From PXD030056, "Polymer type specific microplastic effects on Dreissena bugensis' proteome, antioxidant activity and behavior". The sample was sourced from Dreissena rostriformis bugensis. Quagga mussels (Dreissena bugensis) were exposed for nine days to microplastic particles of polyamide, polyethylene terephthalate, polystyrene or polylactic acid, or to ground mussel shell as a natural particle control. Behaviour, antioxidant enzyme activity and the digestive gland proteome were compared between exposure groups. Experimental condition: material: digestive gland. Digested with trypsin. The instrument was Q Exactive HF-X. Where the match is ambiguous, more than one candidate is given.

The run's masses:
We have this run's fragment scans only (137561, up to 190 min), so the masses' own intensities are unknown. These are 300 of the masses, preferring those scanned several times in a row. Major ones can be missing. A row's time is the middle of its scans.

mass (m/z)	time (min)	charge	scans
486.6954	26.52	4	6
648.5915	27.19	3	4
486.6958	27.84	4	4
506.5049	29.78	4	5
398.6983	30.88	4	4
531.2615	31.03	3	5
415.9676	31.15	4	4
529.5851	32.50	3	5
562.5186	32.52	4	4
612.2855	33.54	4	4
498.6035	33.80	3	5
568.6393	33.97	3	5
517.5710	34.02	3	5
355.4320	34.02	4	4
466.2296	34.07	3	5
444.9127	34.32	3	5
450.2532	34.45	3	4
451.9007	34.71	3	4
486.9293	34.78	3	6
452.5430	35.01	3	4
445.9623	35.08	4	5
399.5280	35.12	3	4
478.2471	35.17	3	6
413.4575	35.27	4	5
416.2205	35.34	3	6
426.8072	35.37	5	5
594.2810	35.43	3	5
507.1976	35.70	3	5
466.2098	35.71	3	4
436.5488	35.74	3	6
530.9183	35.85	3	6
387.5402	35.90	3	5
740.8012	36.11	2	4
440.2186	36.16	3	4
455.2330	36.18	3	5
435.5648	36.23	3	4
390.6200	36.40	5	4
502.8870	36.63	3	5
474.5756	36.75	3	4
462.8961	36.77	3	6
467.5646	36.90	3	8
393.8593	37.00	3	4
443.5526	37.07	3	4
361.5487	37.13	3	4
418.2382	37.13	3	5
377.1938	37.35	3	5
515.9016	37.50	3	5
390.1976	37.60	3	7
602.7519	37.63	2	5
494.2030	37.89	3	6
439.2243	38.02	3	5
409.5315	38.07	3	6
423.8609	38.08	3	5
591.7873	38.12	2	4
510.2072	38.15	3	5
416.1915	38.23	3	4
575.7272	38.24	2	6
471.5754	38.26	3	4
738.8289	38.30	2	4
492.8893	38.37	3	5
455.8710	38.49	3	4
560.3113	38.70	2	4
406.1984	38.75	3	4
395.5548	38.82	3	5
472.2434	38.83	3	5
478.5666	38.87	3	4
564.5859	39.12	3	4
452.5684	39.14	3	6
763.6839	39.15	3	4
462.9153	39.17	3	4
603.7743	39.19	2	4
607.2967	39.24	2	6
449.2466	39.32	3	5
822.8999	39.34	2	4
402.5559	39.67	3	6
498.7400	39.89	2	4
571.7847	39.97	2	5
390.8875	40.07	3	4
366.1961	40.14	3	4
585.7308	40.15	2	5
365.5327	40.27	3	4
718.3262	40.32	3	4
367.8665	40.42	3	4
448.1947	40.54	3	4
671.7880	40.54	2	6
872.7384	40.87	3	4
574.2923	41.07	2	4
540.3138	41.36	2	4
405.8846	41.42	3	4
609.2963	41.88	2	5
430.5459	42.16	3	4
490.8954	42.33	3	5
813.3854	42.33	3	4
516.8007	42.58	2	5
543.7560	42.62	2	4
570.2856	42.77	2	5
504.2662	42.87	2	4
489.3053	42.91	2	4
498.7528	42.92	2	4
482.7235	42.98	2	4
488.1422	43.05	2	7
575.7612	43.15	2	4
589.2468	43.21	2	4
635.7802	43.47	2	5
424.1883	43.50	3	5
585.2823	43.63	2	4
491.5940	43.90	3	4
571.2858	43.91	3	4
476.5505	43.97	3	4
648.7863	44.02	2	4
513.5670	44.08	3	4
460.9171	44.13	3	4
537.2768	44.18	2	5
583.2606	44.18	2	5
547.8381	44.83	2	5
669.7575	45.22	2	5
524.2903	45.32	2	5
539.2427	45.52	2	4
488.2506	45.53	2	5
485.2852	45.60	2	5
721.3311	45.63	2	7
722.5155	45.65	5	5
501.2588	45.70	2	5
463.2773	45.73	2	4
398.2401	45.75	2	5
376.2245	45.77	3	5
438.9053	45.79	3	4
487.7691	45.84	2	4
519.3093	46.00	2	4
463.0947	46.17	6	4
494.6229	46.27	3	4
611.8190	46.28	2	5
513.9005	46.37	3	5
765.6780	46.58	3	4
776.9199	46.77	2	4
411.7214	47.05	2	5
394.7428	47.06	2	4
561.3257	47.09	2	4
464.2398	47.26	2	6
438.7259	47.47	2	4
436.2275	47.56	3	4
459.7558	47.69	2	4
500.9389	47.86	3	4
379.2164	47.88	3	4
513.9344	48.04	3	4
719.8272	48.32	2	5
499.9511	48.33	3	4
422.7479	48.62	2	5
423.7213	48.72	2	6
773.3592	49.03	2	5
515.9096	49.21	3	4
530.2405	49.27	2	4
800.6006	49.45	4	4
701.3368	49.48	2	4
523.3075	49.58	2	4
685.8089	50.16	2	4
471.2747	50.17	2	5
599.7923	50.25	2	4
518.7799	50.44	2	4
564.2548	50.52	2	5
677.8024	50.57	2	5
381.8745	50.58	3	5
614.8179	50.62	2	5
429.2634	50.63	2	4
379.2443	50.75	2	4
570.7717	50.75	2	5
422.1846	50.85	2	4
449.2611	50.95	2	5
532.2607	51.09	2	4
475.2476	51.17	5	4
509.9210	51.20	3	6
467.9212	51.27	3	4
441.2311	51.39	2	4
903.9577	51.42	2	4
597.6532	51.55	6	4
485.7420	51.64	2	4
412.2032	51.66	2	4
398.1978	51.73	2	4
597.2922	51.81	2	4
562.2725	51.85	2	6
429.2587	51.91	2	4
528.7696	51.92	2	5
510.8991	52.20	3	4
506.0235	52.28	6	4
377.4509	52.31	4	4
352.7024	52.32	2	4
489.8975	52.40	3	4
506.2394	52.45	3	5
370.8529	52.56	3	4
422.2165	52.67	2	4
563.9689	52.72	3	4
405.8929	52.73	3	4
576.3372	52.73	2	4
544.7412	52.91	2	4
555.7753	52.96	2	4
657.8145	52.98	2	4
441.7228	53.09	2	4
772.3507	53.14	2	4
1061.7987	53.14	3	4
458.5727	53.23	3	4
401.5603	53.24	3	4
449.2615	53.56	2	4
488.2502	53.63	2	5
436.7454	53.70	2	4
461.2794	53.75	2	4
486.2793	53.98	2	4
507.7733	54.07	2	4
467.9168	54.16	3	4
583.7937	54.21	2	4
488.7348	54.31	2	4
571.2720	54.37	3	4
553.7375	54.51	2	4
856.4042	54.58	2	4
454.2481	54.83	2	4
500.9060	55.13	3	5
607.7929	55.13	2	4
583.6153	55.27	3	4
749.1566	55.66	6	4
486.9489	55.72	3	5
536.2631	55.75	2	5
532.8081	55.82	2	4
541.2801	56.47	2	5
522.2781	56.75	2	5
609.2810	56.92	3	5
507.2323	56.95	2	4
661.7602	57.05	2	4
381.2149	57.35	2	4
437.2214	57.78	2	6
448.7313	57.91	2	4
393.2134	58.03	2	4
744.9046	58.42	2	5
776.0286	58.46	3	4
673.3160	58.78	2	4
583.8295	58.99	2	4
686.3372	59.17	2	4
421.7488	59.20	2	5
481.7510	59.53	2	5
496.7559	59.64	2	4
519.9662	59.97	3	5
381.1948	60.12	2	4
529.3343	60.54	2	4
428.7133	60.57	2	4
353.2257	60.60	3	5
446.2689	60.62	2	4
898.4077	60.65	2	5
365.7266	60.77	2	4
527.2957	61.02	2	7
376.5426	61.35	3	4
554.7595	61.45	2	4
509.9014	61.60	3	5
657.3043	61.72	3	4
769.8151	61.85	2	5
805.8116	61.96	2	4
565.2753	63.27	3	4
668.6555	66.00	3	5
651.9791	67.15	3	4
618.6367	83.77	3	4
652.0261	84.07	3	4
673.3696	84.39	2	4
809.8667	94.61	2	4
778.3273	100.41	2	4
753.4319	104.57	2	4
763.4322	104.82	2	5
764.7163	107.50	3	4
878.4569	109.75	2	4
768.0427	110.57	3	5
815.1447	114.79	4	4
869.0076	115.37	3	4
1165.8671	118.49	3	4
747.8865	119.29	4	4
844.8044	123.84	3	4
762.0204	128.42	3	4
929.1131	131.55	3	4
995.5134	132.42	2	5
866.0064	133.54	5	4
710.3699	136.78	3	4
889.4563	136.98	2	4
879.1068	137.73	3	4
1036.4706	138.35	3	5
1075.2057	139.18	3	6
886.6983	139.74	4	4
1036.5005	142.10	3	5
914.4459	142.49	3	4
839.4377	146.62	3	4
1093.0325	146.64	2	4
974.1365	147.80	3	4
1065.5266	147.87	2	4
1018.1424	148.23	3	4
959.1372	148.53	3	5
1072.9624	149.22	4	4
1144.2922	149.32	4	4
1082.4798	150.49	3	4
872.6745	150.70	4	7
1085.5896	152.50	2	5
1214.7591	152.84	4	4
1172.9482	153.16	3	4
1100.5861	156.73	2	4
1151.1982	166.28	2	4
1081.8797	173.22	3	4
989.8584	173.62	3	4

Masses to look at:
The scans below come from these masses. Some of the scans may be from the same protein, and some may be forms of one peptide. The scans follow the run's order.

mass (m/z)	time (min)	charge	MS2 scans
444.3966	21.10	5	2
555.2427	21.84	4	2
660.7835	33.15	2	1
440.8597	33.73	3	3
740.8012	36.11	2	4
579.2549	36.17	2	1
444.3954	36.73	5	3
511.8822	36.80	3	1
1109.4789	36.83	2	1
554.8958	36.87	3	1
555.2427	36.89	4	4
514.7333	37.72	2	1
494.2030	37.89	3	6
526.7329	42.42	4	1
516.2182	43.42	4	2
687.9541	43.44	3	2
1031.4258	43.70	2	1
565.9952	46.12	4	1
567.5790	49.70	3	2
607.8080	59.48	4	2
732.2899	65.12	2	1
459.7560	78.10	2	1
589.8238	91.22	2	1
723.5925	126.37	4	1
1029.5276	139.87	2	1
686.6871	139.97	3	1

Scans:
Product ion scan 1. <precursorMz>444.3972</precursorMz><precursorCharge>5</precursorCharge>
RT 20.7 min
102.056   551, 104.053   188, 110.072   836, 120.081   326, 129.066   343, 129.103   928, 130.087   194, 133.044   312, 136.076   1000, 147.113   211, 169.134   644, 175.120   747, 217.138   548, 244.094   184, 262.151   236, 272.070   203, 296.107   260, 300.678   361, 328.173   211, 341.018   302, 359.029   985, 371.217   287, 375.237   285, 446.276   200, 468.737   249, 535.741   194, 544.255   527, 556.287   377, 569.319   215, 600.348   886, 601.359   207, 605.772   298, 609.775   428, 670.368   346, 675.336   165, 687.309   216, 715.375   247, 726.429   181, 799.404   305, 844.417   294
Top candidate: RGGGDIEC[Carbamidomethyl]YNC[Carbamidomethyl]HETGHISR - 99%
From: CCHC-type domain-containing protein (DPMN_000110, A0A9D4RP81, Dreissena polymorpha)
Peak assignments:
102.06	Imm-E
110.07	Imm-H
133.04	Imm-C(cam)
136.08	Imm-Y
175.12	y1
262.15	y2
328.17	b4
375.24	y3
468.74	y8 2+
556.29	b6
569.32	y5
605.77	y10 2+
670.37	y6
687.31	y11 2+
799.40	y7

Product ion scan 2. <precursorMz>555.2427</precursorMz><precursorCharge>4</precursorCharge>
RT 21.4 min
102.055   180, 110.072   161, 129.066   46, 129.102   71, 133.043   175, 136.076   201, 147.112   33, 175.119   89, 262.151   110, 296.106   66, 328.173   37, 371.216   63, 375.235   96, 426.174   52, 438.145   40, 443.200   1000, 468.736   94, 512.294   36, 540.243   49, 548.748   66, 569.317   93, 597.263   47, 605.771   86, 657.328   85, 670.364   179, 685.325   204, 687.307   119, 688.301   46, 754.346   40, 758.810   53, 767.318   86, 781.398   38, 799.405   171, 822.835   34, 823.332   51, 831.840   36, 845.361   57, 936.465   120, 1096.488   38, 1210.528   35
The same neutral mass as scan 1, in a different charge state. Recurring here: that scan's y2, y3, y5, y6, y7, y8 2+, y10 2+ and y11 2+.
Top candidate: RGGGDIEC[Carbamidomethyl]YNC[Carbamidomethyl]HETGHISR - 99%
From: CCHC-type domain-containing protein (DPMN_000110, A0A9D4RP81, Dreissena polymorpha)
Peak assignments:
102.06	Imm-E
110.07	Imm-H
133.04	Imm-C(cam)
136.08	Imm-Y
175.12	y1
262.15	y2
328.17	b4
375.24	y3
426.17	b5-NH3
438.15	internal-C[Carbamidomethyl]YN
443.20	b5
468.74	y8 2+
512.29	y4
540.24	y9-NH3 2+
548.75	y9 2+
569.32	y5
597.26	y10-NH3 2+
605.77	y10 2+
657.33	a7
670.36	y6
685.33	b7
687.31	y11 2+
758.81	y12-NH3 2+
767.32	y12 2+
781.40	y7-H2O
799.41	y7
822.84	y13-H2O 2+
823.33	y13-NH3 2+
831.84	y13 2+
845.36	b8
936.47	y8
1096.49	y9
1210.53	y10

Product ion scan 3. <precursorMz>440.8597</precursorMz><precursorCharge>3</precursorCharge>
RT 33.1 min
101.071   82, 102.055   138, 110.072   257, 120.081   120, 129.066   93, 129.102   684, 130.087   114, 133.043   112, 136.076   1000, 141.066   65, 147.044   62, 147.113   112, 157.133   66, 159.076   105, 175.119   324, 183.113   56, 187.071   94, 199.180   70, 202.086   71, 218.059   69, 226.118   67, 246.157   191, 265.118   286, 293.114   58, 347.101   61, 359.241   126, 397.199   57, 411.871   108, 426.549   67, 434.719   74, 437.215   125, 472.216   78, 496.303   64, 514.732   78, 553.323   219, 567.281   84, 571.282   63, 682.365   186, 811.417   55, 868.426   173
Top candidate: YEC[Carbamidomethyl]GEEGHLAR - 99%
From: CCHC-type domain-containing protein (DPMN_000110, A0A9D4RP81, Dreissena polymorpha)
Peak assignments:
102.06	Imm-E
110.07	Imm-H
133.04	Imm-C(cam)
136.08	Imm-Y
159.08	internal-GE-CO
175.12	y1
187.07	internal-GE
218.06	internal-C[Carbamidomethyl]G
246.16	y2
265.12	a2
293.11	b2
347.10	internal-EC[Carbamidomethyl]G
359.24	y3
397.20	y7-H2O 2+
434.72	y8 2+
437.22	internal-EGHL
496.30	y4
514.73	y9 2+
553.32	y5
682.37	y6
811.42	y7
868.43	y8

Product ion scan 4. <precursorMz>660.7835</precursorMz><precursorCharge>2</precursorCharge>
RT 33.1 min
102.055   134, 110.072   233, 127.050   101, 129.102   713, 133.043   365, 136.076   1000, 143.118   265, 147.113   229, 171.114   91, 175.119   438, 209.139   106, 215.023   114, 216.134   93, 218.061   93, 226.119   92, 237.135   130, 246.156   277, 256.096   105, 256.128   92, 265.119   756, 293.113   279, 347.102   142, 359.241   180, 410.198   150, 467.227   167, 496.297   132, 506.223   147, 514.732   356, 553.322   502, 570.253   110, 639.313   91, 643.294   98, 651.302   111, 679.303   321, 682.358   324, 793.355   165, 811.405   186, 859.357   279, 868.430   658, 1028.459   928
Same neutral mass as scan 3, at another charge and at about the same time. Recurring here: scan 3's y2, y3, y4, y5, y6, y7, y8 and y9 2+.
Top candidate: YEC[Carbamidomethyl]GEEGHLAR - 99%
From: CCHC-type domain-containing protein (DPMN_000110, A0A9D4RP81, Dreissena polymorpha)
Peak assignments:
102.06	Imm-E
110.07	Imm-H
133.04	Imm-C(cam)
136.08	Imm-Y
175.12	y1
218.06	internal-C[Carbamidomethyl]G
246.16	y2
265.12	a2
293.11	b2
347.10	internal-EC[Carbamidomethyl]G
359.24	y3
496.30	y4
506.22	y9-NH3 2+
514.73	y9 2+
553.32	y5
570.25	y10-H2O 2+
682.36	y6
811.41	y7
868.43	y8
1028.46	y9

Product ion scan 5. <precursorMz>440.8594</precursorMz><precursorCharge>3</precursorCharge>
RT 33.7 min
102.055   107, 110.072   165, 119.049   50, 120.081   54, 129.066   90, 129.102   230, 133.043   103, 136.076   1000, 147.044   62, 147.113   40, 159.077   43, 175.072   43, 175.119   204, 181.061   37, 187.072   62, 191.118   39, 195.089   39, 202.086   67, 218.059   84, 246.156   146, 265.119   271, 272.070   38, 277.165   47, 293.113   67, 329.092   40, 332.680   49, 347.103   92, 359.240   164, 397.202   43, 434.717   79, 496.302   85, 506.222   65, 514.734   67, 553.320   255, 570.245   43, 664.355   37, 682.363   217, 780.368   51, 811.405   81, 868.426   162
The same precursor as scan 3. Shared peaks include that scan's y3, y4, y5, y6, y7, y8, y8 2+ and y9 2+.
Top candidate: YEC[Carbamidomethyl]GEEGHLAR - 99%
From: CCHC-type domain-containing protein (DPMN_000110, A0A9D4RP81, Dreissena polymorpha)
Peak assignments:
102.06	Imm-E
110.07	Imm-H
133.04	Imm-C(cam)
136.08	Imm-Y
159.08	internal-GE-CO
175.12	y1
187.07	internal-GE
195.09	internal-GH
218.06	internal-C[Carbamidomethyl]G
246.16	y2
265.12	a2
277.17	y5 2+
293.11	b2
329.09	internal-EC[Carbamidomethyl]G-H2O
332.68	y6-H2O 2+
347.10	internal-EC[Carbamidomethyl]G
359.24	y3
397.20	y7-H2O 2+
434.72	y8 2+
496.30	y4
506.22	y9-NH3 2+
514.73	y9 2+
553.32	y5
570.25	y10-H2O 2+
664.36	y6-H2O
682.36	y6
811.41	y7
868.43	y8

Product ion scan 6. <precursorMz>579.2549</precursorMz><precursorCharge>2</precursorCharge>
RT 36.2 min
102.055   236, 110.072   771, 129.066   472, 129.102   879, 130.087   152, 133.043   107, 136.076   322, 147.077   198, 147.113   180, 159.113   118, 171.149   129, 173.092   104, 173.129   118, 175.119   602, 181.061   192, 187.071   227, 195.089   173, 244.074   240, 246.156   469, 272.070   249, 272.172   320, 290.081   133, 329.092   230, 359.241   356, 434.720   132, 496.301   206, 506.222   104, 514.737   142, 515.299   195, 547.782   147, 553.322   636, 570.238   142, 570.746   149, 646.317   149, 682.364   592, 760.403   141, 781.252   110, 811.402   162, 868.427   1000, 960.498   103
Against scan 4, this peptide measures about 163.06 Da lighter. Recurring here: scan 4's y2, y3, y4, y5, y6, y7, y8 and y9 2+.
Top candidate: EC[Carbamidomethyl]GEEGHLAR - 99%
From: CCHC-type domain-containing protein (DPMN_000110, A0A9D4RP81, Dreissena polymorpha)
Peak assignments:
102.06	a1
110.07	Imm-H
133.04	Imm-C(cam)
175.12	y1
187.07	internal-GE
195.09	internal-GH
246.16	y2
272.07	b2-H2O
290.08	b2
329.09	b3-H2O
359.24	y3
434.72	y8 2+
496.30	y4
506.22	y9-NH3 2+
514.74	y9 2+
553.32	y5
570.75	precursor-NH3 2+
682.36	y6
781.25	b7-H2O
811.40	y7
868.43	y8

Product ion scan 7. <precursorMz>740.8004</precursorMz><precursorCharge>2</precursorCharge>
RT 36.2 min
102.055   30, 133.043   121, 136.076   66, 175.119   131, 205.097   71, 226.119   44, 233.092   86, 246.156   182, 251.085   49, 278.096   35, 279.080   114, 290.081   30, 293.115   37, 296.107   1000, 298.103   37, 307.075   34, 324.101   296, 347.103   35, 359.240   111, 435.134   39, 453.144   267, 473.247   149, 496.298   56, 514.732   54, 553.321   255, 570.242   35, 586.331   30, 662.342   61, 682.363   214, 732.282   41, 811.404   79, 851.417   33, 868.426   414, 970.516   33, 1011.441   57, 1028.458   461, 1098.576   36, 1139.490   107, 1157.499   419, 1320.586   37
Against scan 3, this peptide measures about 160.03 Da heavier. Recurring here: that scan's y2, y3, y4, y5, y6, y7, y8 and y9 2+. Moved by the same mass: that scan's b2 to 453.14 (b3 here).
Top candidate: C[Carbamidomethyl]YEC[Carbamidomethyl]GEEGHLAR - 99%
From: CCHC-type domain-containing protein (DPMN_000110, A0A9D4RP81, Dreissena polymorpha)
Peak assignments:
102.06	Imm-E
133.04	a1
136.08	Imm-Y
175.12	y1
246.16	y2
290.08	internal-EC[Carbamidomethyl]
293.12	internal-YE
296.11	a2
324.10	b2
347.10	internal-EC[Carbamidomethyl]G
359.24	y3
435.13	b3-H2O
453.14	b3
496.30	y4
514.73	y9 2+
553.32	y5
682.36	y6
732.28	precursor-NH3 2+
811.40	y7
868.43	y8
1028.46	y9
1139.49	y10-H2O
1157.50	y10

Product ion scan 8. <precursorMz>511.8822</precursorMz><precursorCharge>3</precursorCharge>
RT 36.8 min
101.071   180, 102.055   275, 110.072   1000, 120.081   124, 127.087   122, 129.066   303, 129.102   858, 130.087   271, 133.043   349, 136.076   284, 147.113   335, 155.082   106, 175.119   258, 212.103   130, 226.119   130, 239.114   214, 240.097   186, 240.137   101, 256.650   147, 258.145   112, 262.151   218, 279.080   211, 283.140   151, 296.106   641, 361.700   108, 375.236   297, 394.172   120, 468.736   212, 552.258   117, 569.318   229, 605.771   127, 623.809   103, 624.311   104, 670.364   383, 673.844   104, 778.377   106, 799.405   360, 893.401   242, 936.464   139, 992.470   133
Relative to scan 2, this peptide measures about 684.32 Da lighter. The peaks in common include scan 2's y2, y3, y5, y6, y7, y8, y8 2+ and y10 2+.
Top candidate: C[Carbamidomethyl]YNC[Carbamidomethyl]HETGHISR - 99%
From: CCHC-type domain-containing protein (DPMN_000110, A0A9D4RP81, Dreissena polymorpha)
Peak assignments:
102.06	Imm-E
110.07	Imm-H
133.04	a1
136.08	Imm-Y
175.12	y1
256.65	y4 2+
262.15	y2
296.11	a2
375.24	y3
468.74	y8 2+
569.32	y5
605.77	y10 2+
670.36	y6
799.41	y7
936.46	y8

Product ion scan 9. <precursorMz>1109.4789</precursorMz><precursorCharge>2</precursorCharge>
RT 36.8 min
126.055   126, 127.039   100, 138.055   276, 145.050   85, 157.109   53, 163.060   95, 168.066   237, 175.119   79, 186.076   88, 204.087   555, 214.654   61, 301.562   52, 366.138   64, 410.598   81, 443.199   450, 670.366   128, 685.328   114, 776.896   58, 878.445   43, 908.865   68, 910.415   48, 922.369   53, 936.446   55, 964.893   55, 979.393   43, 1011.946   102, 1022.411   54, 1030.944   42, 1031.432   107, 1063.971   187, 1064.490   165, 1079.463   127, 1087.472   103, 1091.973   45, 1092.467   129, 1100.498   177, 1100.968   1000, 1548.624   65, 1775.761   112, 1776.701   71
The same neutral mass as scan 2, at another charge, but 15 min later. The peaks in common include scan 2's b5, b7, y1 and y6.
Top candidate: RGGGDIEC[Carbamidomethyl]YNC[Carbamidomethyl]HETGHISR - 90%
From: CCHC-type domain-containing protein (DPMN_000110, A0A9D4RP81, Dreissena polymorpha)
Peak assignments:
157.11	y1-H2O
175.12	y1
443.20	b5
670.37	y6
685.33	b7
922.37	b16 2+
1031.43	y18 2+
1079.46	y9-NH3
1100.97	precursor-NH3 2+
1775.76	y14

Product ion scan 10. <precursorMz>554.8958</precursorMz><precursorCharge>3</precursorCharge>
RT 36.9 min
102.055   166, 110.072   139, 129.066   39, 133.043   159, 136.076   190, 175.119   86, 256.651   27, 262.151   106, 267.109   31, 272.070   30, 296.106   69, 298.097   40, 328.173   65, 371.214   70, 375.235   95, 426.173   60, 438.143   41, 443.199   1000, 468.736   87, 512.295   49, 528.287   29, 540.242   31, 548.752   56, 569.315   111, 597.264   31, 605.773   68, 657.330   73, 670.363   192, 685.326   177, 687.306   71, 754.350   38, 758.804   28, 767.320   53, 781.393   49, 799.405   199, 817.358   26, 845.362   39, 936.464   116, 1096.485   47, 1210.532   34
Compared with scan 8, the neutral mass is about 129.04 Da heavier. The peaks in common include scan 8's y3, y4 2+, y5, y6, y7, y8, y8 2+ and y10 2+.
Top candidate: EC[Carbamidomethyl]YNC[Carbamidomethyl]HETGHISR - 99%
From: CCHC-type domain-containing protein (DPMN_000110, A0A9D4RP81, Dreissena polymorpha)
Peak assignments:
102.06	a1
110.07	Imm-H
133.04	Imm-C(cam)
136.08	Imm-Y
175.12	y1
256.65	y4 2+
262.15	y2
267.11	internal-HE
272.07	b2-H2O
298.10	internal-C[Carbamidomethyl]H
375.24	y3
438.14	internal-C[Carbamidomethyl]YN
468.74	y8 2+
512.30	y4
540.24	y9-NH3 2+
548.75	y9 2+
569.32	y5
597.26	y10-NH3 2+
605.77	y10 2+
670.36	y6
687.31	y11 2+
758.80	y12-NH3 2+
767.32	y12 2+
781.39	y7-H2O
799.41	y7
936.46	y8
1210.53	y10

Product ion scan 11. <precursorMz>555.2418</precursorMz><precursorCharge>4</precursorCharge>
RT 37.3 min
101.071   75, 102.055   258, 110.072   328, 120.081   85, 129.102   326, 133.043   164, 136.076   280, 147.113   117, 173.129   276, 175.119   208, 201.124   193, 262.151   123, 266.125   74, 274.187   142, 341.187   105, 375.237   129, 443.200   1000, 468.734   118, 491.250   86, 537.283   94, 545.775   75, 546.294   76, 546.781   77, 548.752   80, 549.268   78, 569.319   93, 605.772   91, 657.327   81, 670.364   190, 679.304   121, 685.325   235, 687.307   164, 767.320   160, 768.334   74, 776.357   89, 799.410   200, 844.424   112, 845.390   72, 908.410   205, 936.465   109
Same precursor as scan 2, but 16 min later. Recurring here: scan 2's y6, y7, y8, y8 2+, y9 2+, y10 2+, y11 2+ and y12 2+.
Top candidate: RGGGDIEC[Carbamidomethyl]YNC[Carbamidomethyl]HETGHISR - 99%
From: CCHC-type domain-containing protein (DPMN_000110, A0A9D4RP81, Dreissena polymorpha)
Peak assignments:
102.06	Imm-E
110.07	Imm-H
133.04	Imm-C(cam)
136.08	Imm-Y
173.13	internal-IS-CO
175.12	y1
201.12	internal-IS
262.15	y2
375.24	y3
443.20	b5
468.73	y8 2+
548.75	y9 2+
569.32	y5
605.77	y10 2+
657.33	a7
670.36	y6
685.33	b7
687.31	y11 2+
767.32	y12 2+
799.41	y7
936.47	y8

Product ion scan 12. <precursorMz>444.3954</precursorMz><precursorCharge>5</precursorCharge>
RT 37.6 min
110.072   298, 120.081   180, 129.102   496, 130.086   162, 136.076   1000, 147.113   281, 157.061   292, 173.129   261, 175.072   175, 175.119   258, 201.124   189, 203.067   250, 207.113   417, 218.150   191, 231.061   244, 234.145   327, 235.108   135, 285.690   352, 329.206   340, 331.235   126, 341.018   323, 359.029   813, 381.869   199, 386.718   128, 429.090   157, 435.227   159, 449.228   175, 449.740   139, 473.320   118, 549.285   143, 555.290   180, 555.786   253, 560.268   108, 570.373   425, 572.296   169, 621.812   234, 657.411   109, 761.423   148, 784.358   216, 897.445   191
Top candidate: RGGGDIEC[Carbamidomethyl]YNC[Carbamidomethyl]HETGHISR - 60%; or something unlisted - 40%
From: CCHC-type domain-containing protein (DPMN_000110, A0A9D4RP81, Dreissena polymorpha), if the peptide is right
Peak assignments:
110.07	Imm-H
136.08	Imm-Y
175.12	y1

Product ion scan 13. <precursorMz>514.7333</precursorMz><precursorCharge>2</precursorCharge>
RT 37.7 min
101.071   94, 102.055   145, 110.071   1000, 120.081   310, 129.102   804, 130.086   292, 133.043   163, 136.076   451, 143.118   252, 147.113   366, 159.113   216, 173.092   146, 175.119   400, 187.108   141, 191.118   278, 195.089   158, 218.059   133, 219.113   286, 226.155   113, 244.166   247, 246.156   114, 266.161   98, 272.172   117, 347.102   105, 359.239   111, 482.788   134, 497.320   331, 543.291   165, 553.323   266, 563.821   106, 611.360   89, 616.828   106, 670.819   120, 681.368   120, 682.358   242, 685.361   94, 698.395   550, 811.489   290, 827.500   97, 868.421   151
Compared with scan 6, this peptide measures about 129.04 Da lighter. The peaks in common include scan 6's y1, y2, y3, y5, y6 and y8.
Top candidate: C[Carbamidomethyl]GEEGHLAR - 99%
From: CCHC-type domain-containing protein (DPMN_000110, A0A9D4RP81, Dreissena polymorpha)
Peak assignments:
102.06	Imm-E
110.07	Imm-H
133.04	a1
175.12	y1
218.06	b2
246.16	y2
347.10	b3
359.24	y3
553.32	y5
682.36	y6
868.42	y8

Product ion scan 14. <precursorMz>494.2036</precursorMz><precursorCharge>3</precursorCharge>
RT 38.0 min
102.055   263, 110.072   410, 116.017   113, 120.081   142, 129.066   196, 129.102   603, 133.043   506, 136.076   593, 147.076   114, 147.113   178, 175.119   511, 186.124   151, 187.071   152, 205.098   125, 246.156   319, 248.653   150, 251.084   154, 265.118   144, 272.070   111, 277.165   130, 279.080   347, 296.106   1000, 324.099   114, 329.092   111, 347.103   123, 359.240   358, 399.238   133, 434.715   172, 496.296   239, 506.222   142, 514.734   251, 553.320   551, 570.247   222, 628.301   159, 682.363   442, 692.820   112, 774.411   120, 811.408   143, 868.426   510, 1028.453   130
The same neutral mass as scan 7, in a different charge state, but 2 min later. The peaks in common include that scan's y3, y4, y5, y6, y7, y8, y9 and y9 2+.
Top candidate: C[Carbamidomethyl]YEC[Carbamidomethyl]GEEGHLAR - 99%
From: CCHC-type domain-containing protein (DPMN_000110, A0A9D4RP81, Dreissena polymorpha)
Peak assignments:
102.06	Imm-E
110.07	Imm-H
133.04	a1
136.08	Imm-Y
175.12	y1
187.07	internal-GE
246.16	y2
248.65	y4 2+
277.17	y5 2+
296.11	a2
324.10	b2
329.09	internal-EC[Carbamidomethyl]G-H2O
347.10	internal-EC[Carbamidomethyl]G
359.24	y3
434.72	y8 2+
496.30	y4
506.22	y9-NH3 2+
514.73	y9 2+
553.32	y5
570.25	y10-H2O 2+
682.36	y6
811.41	y7
868.43	y8
1028.45	y9

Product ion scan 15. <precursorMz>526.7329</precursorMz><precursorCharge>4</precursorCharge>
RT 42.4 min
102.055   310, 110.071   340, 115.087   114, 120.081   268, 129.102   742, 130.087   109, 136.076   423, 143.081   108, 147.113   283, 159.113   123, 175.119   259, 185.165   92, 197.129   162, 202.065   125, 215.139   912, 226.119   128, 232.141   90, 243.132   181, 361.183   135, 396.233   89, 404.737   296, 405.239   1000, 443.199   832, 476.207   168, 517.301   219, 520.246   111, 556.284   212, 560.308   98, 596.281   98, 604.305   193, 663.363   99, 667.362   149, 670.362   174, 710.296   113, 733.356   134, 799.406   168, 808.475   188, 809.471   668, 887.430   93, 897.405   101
Relative to scan 11, this peptide measures about 114.04 Da lighter. Recurring here: scan 11's b5, y1, y6 and y7. Shifted by that mass, divided by the ion's charge: scan 11's y12 2+ to 710.30.
Top candidate: RGGGDIECYNCHETGHISR - 90%
From: CCHC-type domain-containing protein (DPMN_000110, A0A9D4RP81, Dreissena polymorpha)
Peak assignments:
102.06	Imm-E
110.07	Imm-H
136.08	Imm-Y
175.12	y1
443.20	b5
476.21	b9 2+
520.25	y9 2+
556.28	b6
670.36	y6
710.30	y12 2+
799.41	y7

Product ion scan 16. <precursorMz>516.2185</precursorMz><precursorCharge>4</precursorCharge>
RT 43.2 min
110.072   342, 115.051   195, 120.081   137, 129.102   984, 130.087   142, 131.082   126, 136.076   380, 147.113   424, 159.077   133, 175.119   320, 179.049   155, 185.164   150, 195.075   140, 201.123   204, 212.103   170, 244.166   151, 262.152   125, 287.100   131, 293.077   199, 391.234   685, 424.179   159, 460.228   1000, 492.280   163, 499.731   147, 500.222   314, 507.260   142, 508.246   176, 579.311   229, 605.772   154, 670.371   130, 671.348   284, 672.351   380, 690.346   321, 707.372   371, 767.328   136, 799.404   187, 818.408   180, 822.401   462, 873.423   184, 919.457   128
Compared with scan 15, the neutral mass is about 42.06 Da lighter. The peaks in common include scan 15's y1, y6 and y7.
Top candidate: GGGDIEC[Carbamidomethyl]YNC[Carbamidomethyl]HETGHISR - 90%
From: CCHC-type domain-containing protein (DPMN_000110, A0A9D4RP81, Dreissena polymorpha)
Peak assignments:
110.07	Imm-H
115.05	b2
136.08	Imm-Y
175.12	y1
262.15	y2
287.10	b4
460.23	y8-NH3 2+
605.77	y10 2+
670.37	y6
767.33	y12 2+
799.40	y7

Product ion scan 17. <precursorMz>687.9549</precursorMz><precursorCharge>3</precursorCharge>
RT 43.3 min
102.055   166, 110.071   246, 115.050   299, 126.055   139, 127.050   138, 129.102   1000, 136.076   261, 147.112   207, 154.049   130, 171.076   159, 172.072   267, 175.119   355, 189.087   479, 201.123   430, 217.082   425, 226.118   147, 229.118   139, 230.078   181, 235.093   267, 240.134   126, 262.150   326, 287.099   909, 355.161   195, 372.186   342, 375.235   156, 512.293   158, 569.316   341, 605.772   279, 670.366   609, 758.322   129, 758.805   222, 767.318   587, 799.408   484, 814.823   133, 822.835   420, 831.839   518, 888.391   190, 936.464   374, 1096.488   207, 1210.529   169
The same neutral mass as scan 16, in a different charge state and at about the same time. The peaks in common include that scan's b2, b4, y1, y2, y6, y7, y10 2+ and y12 2+.
Top candidate: GGGDIEC[Carbamidomethyl]YNC[Carbamidomethyl]HETGHISR - 99%
From: CCHC-type domain-containing protein (DPMN_000110, A0A9D4RP81, Dreissena polymorpha)
Peak assignments:
102.06	Imm-E
110.07	Imm-H
115.05	b2
136.08	Imm-Y
172.07	b3
175.12	y1
201.12	internal-IS
229.12	internal-DI
230.08	internal-GGD
262.15	y2
287.10	b4
375.24	y3
512.29	y4
569.32	y5
605.77	y10 2+
670.37	y6
758.32	y12-H2O 2+
758.81	y12-NH3 2+
767.32	y12 2+
799.41	y7
822.84	y13-H2O 2+
831.84	y13 2+
888.39	y14 2+
936.46	y8
1096.49	y9
1210.53	y10

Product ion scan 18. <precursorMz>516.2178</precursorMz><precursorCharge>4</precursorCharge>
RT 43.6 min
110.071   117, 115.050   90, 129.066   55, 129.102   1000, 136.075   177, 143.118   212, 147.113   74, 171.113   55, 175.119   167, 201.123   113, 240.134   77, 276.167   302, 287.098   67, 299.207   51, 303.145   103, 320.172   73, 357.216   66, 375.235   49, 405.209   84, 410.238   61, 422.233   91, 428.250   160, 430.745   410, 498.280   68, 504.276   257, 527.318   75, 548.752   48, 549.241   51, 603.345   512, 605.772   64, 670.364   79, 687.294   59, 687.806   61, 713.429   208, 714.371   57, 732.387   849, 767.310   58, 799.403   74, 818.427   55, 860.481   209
The same neutral mass as scan 17, at another charge and at about the same time. Recurring here: scan 17's b2, b4, y1, y3, y6, y7, y10 2+ and y12 2+.
Top candidate: GGGDIEC[Carbamidomethyl]YNC[Carbamidomethyl]HETGHISR - 99%
From: CCHC-type domain-containing protein (DPMN_000110, A0A9D4RP81, Dreissena polymorpha)
Peak assignments:
110.07	Imm-H
115.05	b2
136.08	Imm-Y
175.12	y1
287.10	b4
375.24	y3
548.75	y9 2+
605.77	y10 2+
670.36	y6
687.29	y11 2+
767.31	y12 2+
799.40	y7

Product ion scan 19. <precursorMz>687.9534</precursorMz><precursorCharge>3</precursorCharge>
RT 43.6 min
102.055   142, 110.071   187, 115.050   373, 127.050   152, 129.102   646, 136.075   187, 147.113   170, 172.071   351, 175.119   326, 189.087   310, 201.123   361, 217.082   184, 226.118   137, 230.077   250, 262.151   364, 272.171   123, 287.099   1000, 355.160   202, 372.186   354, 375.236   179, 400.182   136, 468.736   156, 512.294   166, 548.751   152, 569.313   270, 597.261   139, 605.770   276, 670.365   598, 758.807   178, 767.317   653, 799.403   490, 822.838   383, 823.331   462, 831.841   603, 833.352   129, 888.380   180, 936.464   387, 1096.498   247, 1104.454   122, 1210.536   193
The same neutral mass as scan 18, at another charge and at about the same time. The peaks in common include that scan's b4, y1, y3, y6, y7, y9 2+, y10 2+ and y12 2+.
Top candidate: GGGDIEC[Carbamidomethyl]YNC[Carbamidomethyl]HETGHISR - 99%
From: CCHC-type domain-containing protein (DPMN_000110, A0A9D4RP81, Dreissena polymorpha)
Peak assignments:
102.06	Imm-E
110.07	Imm-H
115.05	b2
136.08	Imm-Y
172.07	b3
175.12	y1
201.12	internal-IS
230.08	internal-GGD
262.15	y2
287.10	b4
372.19	a5
375.24	y3
400.18	b5
468.74	y8 2+
512.29	y4
548.75	y9 2+
569.31	y5
597.26	y10-NH3 2+
605.77	y10 2+
670.37	y6
758.81	y12-NH3 2+
767.32	y12 2+
799.40	y7
822.84	y13-H2O 2+
823.33	y13-NH3 2+
831.84	y13 2+
888.38	y14 2+
936.46	y8
1096.50	y9
1210.54	y10

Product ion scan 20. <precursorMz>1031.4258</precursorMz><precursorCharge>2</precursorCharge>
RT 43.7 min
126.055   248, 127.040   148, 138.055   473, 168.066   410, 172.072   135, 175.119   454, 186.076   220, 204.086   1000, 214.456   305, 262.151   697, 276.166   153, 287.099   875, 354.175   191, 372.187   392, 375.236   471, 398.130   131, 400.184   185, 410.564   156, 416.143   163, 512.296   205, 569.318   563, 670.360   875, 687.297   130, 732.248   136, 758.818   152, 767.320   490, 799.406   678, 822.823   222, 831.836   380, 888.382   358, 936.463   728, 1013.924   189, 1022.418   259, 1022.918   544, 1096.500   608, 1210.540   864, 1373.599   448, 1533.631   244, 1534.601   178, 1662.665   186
Same neutral mass as scan 19, in a different charge state and at about the same time. Recurring here: scan 19's y6, y7, y8, y9, y10, y12 2+, y13 2+ and y14 2+.
Top candidate: GGGDIEC[Carbamidomethyl]YNC[Carbamidomethyl]HETGHISR - 99%
From: CCHC-type domain-containing protein (DPMN_000110, A0A9D4RP81, Dreissena polymorpha)
Peak assignments:
172.07	b3
175.12	y1
262.15	y2
287.10	b4
372.19	a5
375.24	y3
400.18	b5
512.30	y4
569.32	y5
670.36	y6
687.30	y11 2+
767.32	y12 2+
799.41	y7
831.84	y13 2+
888.38	y14 2+
936.46	y8
1022.42	precursor-H2O 2+
1022.92	precursor-NH3 2+
1096.50	y9
1210.54	y10
1373.60	y11
1533.63	y12
1662.67	y13

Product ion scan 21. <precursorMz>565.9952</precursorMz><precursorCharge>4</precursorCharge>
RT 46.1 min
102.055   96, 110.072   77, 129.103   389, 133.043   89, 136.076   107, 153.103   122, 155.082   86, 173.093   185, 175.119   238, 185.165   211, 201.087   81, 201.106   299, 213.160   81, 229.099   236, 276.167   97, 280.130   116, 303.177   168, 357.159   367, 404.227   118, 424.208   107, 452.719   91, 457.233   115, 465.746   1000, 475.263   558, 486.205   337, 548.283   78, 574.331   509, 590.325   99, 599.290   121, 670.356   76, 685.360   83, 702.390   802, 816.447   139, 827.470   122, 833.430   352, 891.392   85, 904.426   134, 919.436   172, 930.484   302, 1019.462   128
Top candidate: [Carbamyl]-RGGGDIEC[Carbamidomethyl]YNC[Carbamidomethyl]HETGHISR - 35%; or something unlisted - 65%
From: CCHC-type domain-containing protein (DPMN_000110, A0A9D4RP81, Dreissena polymorpha), if the peptide is right
Peak assignments:
102.06	Imm-E
110.07	Imm-H
133.04	Imm-C(cam)
136.08	Imm-Y
175.12	y1
486.21	b5
599.29	b6
670.36	y6
919.44	y8-NH3

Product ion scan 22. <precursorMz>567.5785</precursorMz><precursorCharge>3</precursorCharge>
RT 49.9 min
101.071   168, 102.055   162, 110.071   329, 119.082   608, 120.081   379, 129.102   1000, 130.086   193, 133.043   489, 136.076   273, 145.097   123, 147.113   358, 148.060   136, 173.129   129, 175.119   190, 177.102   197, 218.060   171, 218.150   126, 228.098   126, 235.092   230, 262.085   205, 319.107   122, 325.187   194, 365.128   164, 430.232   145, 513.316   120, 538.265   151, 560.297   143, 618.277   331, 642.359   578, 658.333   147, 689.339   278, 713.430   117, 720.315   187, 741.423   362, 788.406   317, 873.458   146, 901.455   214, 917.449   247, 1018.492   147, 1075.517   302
Top candidate: TC[Carbamidomethyl]GFC[Carbamidomethyl]GTEVERPC[Carbamidomethyl]K - 99%
From: Uncharacterized protein (DPMN_103552, A0A9D4HEH7, Dreissena polymorpha)
Peak assignments:
102.06	Imm-E
120.08	Imm-F
129.10	y1-H2O
130.09	y1-NH3
133.04	Imm-C(cam)
147.11	y1
262.09	b2
319.11	b3
365.13	internal-C[Carbamidomethyl]GF
538.27	y9 2+
560.30	y4
618.28	y10 2+
689.34	y5
720.32	y12 2+
788.41	y6
917.45	y7
1018.49	y8
1075.52	y9

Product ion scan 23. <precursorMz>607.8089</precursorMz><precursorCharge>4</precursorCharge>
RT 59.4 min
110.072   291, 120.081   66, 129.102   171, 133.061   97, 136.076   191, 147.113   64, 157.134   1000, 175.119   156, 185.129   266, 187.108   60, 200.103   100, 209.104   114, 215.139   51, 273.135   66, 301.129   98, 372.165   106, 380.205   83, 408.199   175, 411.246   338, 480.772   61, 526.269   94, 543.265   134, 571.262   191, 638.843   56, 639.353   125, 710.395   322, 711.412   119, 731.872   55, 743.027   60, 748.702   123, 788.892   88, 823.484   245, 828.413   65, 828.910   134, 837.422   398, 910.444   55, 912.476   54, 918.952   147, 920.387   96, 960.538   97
Top candidate: no confident match

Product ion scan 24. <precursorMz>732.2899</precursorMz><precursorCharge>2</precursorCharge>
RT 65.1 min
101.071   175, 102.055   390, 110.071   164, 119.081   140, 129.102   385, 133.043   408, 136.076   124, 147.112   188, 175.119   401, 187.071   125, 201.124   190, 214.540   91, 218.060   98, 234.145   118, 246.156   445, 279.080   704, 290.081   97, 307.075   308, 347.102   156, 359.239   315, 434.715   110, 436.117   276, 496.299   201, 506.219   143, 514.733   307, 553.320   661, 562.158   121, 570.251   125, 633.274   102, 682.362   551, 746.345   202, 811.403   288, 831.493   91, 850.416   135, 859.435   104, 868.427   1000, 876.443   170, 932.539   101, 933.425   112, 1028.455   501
Against scan 7, the neutral mass is about 17.02 Da lighter. Recurring here: that scan's y3, y4, y5, y6, y7, y8, y9 and y9 2+. Moved by the same mass: scan 7's b2 to 307.08, b3 to 436.12.
Top candidate: C[Pyro-carbamidomethyl]YEC[Carbamidomethyl]GEEGHLAR - 75%; or something unlisted - 25%
From: CCHC-type domain-containing protein (DPMN_000110, A0A9D4RP81, Dreissena polymorpha), if the peptide is right
Peak assignments:
102.06	Imm-E
110.07	Imm-H
133.04	Imm-C(cam)
136.08	Imm-Y
175.12	y1
187.07	internal-GE
218.06	internal-C[Carbamidomethyl]G
246.16	y2
279.08	a2
290.08	internal-EC[Carbamidomethyl]
307.08	b2
347.10	internal-EC[Carbamidomethyl]G
359.24	y3
434.72	y8 2+
436.12	b3
496.30	y4
506.22	y9-NH3 2+
514.73	y9 2+
553.32	y5
570.25	y10-H2O 2+
682.36	y6
811.40	y7
850.42	y8-H2O
868.43	y8
1028.46	y9

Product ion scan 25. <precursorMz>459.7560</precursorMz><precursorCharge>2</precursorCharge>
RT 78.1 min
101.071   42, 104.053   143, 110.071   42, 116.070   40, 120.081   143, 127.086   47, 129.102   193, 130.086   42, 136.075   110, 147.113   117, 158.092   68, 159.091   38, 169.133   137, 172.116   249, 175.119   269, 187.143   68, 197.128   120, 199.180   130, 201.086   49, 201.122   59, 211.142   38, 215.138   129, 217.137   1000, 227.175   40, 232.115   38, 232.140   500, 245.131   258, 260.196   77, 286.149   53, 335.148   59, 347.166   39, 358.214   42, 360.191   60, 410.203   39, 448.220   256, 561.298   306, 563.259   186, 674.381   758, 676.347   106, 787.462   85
Top candidate: MILLTDGR - 98%
From: VWFA domain-containing protein (DPMN_108701, A0A9D4QMB7, Dreissena polymorpha)
Peak assignments:
104.05	Imm-M
158.09	y1-NH3
175.12	y1
187.14	internal-LT-CO
197.13	internal-LT-H2O
199.18	internal-IL-CO
215.14	internal-LT
217.14	a2
227.18	internal-IL
232.14	y2
245.13	b2
347.17	y3
358.21	b3
561.30	y5
674.38	y6
787.46	y7

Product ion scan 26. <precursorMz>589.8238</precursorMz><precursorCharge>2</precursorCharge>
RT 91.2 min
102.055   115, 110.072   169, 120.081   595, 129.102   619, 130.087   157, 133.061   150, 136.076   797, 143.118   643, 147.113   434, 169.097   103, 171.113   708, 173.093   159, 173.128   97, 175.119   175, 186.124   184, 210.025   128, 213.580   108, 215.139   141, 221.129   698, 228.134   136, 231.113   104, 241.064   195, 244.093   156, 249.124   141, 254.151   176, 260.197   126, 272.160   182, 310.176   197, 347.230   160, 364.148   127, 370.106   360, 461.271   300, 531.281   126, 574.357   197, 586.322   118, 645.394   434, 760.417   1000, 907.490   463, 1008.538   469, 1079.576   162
Top candidate: VATFDALNSIK - 99%
From: VWFA domain-containing protein (DPMN_108701, A0A9D4QMB7, Dreissena polymorpha)
Peak assignments:
120.08	Imm-F
129.10	y1-H2O
130.09	y1-NH3
143.12	a2
147.11	y1
171.11	b2
173.09	internal-AT
221.13	internal-TF-CO
228.13	internal-LN
231.11	internal-TF-H2O
249.12	internal-TF
254.15	b3-H2O
260.20	y2
272.16	b3
347.23	y3
364.15	internal-TFD
461.27	y4
531.28	y10-H2O 2+
574.36	y5
645.39	y6
760.42	y7
907.49	y8
1008.54	y9
1079.58	y10

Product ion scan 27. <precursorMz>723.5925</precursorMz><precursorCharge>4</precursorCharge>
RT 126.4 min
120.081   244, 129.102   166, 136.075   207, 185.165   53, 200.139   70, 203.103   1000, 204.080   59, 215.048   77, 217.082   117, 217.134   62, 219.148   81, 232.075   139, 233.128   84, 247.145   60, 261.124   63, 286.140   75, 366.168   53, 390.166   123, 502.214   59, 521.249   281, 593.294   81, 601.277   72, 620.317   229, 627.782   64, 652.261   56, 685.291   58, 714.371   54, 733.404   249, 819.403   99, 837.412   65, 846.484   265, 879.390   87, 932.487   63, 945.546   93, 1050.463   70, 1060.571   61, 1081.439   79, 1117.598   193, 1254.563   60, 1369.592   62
Top candidate: AC[Carbamidomethyl]PFKPTDMIFVLDGSGSEGEDNFKK with an M+2 precursor - 60%; or something unlisted - 40%
From: VWFA domain-containing protein (DPMN_108701, A0A9D4QMB7, Dreissena polymorpha), if the peptide is right
Peak assignments:
120.08	Imm-F
129.10	y1-H2O
204.08	a2
232.08	b2
627.78	y12 2+
685.29	y13 2+
819.40	y7-H2O
837.41	y7
1254.56	y12
1369.59	y13

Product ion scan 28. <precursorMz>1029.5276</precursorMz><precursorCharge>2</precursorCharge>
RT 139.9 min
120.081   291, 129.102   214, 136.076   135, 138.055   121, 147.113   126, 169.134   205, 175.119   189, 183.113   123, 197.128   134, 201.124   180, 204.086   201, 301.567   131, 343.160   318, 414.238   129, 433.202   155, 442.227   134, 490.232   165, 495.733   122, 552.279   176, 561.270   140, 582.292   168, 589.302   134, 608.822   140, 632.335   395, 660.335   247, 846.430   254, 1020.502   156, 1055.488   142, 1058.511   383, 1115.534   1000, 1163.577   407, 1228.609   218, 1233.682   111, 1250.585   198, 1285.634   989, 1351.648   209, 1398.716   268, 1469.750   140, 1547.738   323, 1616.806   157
Top candidate: AGVDVFAIGIGPN[Deamidated]VDSQELR - 98%
From: VWFA domain-containing protein (DPMN_108701, A0A9D4QMB7, Dreissena polymorpha)
Peak assignments:
120.08	Imm-F
175.12	y1
343.16	b4
442.23	b5
589.30	b6
632.34	y5
660.34	b7
846.43	y7
1058.51	y9
1115.53	y10
1228.61	y11
1285.63	y12
1398.72	y13
1469.75	y14
1616.81	y15

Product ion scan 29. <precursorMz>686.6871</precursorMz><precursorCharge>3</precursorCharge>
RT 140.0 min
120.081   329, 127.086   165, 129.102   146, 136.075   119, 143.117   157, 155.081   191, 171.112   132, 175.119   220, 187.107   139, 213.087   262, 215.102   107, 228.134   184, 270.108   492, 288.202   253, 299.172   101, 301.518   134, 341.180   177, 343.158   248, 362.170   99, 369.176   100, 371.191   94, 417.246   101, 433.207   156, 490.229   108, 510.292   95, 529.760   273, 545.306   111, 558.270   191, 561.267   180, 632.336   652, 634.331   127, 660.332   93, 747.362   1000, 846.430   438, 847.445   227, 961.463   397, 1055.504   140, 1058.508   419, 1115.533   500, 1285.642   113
The same neutral mass as scan 28, in a different charge state and at about the same time. Shared peaks include that scan's b4, b7, y1, y5, y7, y9, y10 and y12.
Top candidate: AGVDVFAIGIGPN[Deamidated]VDSQELR - 98%
From: VWFA domain-containing protein (DPMN_108701, A0A9D4QMB7, Dreissena polymorpha)
Peak assignments:
120.08	Imm-F
127.09	internal-GP-CO
143.12	internal-IG-CO
155.08	internal-GP
171.11	internal-IG
175.12	y1
187.11	internal-VD-CO
213.09	internal-PN[Deamidated]
215.10	internal-VD
228.13	b3
270.11	internal-GPN[Deamidated]
288.20	y2
343.16	b4
362.17	internal-DVF
369.18	internal-GPN[Deamidated]V
371.19	internal-QEL
417.25	y3
433.21	internal-DVFA
529.76	y9 2+
545.31	y4
558.27	y10 2+
632.34	y5
660.33	b7
747.36	y6
846.43	y7
961.46	y8
1058.51	y9
1115.53	y10
1285.64	y12

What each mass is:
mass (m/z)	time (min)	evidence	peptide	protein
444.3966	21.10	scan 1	RGGGDIEC[Carbamidomethyl]YNC[Carbamidomethyl]HETGHISR	CCHC-type domain-containing protein (A0A9D4RP81)
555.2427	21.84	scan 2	RGGGDIEC[Carbamidomethyl]YNC[Carbamidomethyl]HETGHISR	CCHC-type domain-containing protein (A0A9D4RP81)
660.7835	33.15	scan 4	YEC[Carbamidomethyl]GEEGHLAR	CCHC-type domain-containing protein (A0A9D4RP81)
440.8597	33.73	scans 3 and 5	YEC[Carbamidomethyl]GEEGHLAR	CCHC-type domain-containing protein (A0A9D4RP81)
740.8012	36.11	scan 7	C[Carbamidomethyl]YEC[Carbamidomethyl]GEEGHLAR	CCHC-type domain-containing protein (A0A9D4RP81)
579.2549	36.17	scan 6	EC[Carbamidomethyl]GEEGHLAR	CCHC-type domain-containing protein (A0A9D4RP81)
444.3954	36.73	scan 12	RGGGDIEC[Carbamidomethyl]YNC[Carbamidomethyl]HETGHISR (uncertain)	CCHC-type domain-containing protein (A0A9D4RP81), if the peptide is right
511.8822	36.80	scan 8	C[Carbamidomethyl]YNC[Carbamidomethyl]HETGHISR	CCHC-type domain-containing protein (A0A9D4RP81)
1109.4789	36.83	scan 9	RGGGDIEC[Carbamidomethyl]YNC[Carbamidomethyl]HETGHISR	CCHC-type domain-containing protein (A0A9D4RP81)
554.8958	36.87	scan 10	EC[Carbamidomethyl]YNC[Carbamidomethyl]HETGHISR	CCHC-type domain-containing protein (A0A9D4RP81)
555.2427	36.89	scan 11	RGGGDIEC[Carbamidomethyl]YNC[Carbamidomethyl]HETGHISR	CCHC-type domain-containing protein (A0A9D4RP81)
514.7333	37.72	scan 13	C[Carbamidomethyl]GEEGHLAR	CCHC-type domain-containing protein (A0A9D4RP81)
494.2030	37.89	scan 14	C[Carbamidomethyl]YEC[Carbamidomethyl]GEEGHLAR	CCHC-type domain-containing protein (A0A9D4RP81)
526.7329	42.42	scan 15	RGGGDIECYNCHETGHISR	CCHC-type domain-containing protein (A0A9D4RP81)
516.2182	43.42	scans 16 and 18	GGGDIEC[Carbamidomethyl]YNC[Carbamidomethyl]HETGHISR	CCHC-type domain-containing protein (A0A9D4RP81)
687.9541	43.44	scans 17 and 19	GGGDIEC[Carbamidomethyl]YNC[Carbamidomethyl]HETGHISR	CCHC-type domain-containing protein (A0A9D4RP81)
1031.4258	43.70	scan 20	GGGDIEC[Carbamidomethyl]YNC[Carbamidomethyl]HETGHISR	CCHC-type domain-containing protein (A0A9D4RP81)
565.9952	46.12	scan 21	[Carbamyl]-RGGGDIEC[Carbamidomethyl]YNC[Carbamidomethyl]HETGHISR (only a guess)	CCHC-type domain-containing protein (A0A9D4RP81), if the peptide is right
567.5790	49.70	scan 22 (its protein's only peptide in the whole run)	TC[Carbamidomethyl]GFC[Carbamidomethyl]GTEVERPC[Carbamidomethyl]K	Uncharacterized protein (A0A9D4HEH7) (rests on one peptide)
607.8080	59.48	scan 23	not assigned	-
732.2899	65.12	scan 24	C[Pyro-carbamidomethyl]YEC[Carbamidomethyl]GEEGHLAR (uncertain)	CCHC-type domain-containing protein (A0A9D4RP81), if the peptide is right
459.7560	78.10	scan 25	MILLTDGR	VWFA domain-containing protein (A0A9D4QMB7)
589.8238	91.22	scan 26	VATFDALNSIK	VWFA domain-containing protein (A0A9D4QMB7)
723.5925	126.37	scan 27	AC[Carbamidomethyl]PFKPTDMIFVLDGSGSEGEDNFKK with an M+2 precursor (uncertain)	VWFA domain-containing protein (A0A9D4QMB7), if the peptide is right
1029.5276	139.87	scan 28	AGVDVFAIGIGPN[Deamidated]VDSQELR	VWFA domain-containing protein (A0A9D4QMB7)
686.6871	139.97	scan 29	AGVDVFAIGIGPN[Deamidated]VDSQELR	VWFA domain-containing protein (A0A9D4QMB7)

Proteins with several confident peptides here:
- Scans 1, 2, 3, 4, 5, 6, 7, 8, 9, 10, 11, 13, 14, 15, 16, 17, 18, 19 and 20: 8 peptides of CCHC-type domain-containing protein (DPMN_000110, A0A9D4RP81, Dreissena polymorpha). These scans cover residues 105-123 and 156-167 of its 180 residues. Scans 12, 21 and 24 may belong here too.
- Scans 25, 26, 28 and 29: 3 peptides of VWFA domain-containing protein (DPMN_108701, A0A9D4QMB7, Dreissena polymorpha). These scans cover residues 188-198, 317-324 and 341-360 of its 641 residues. Scan 27 may belong here too.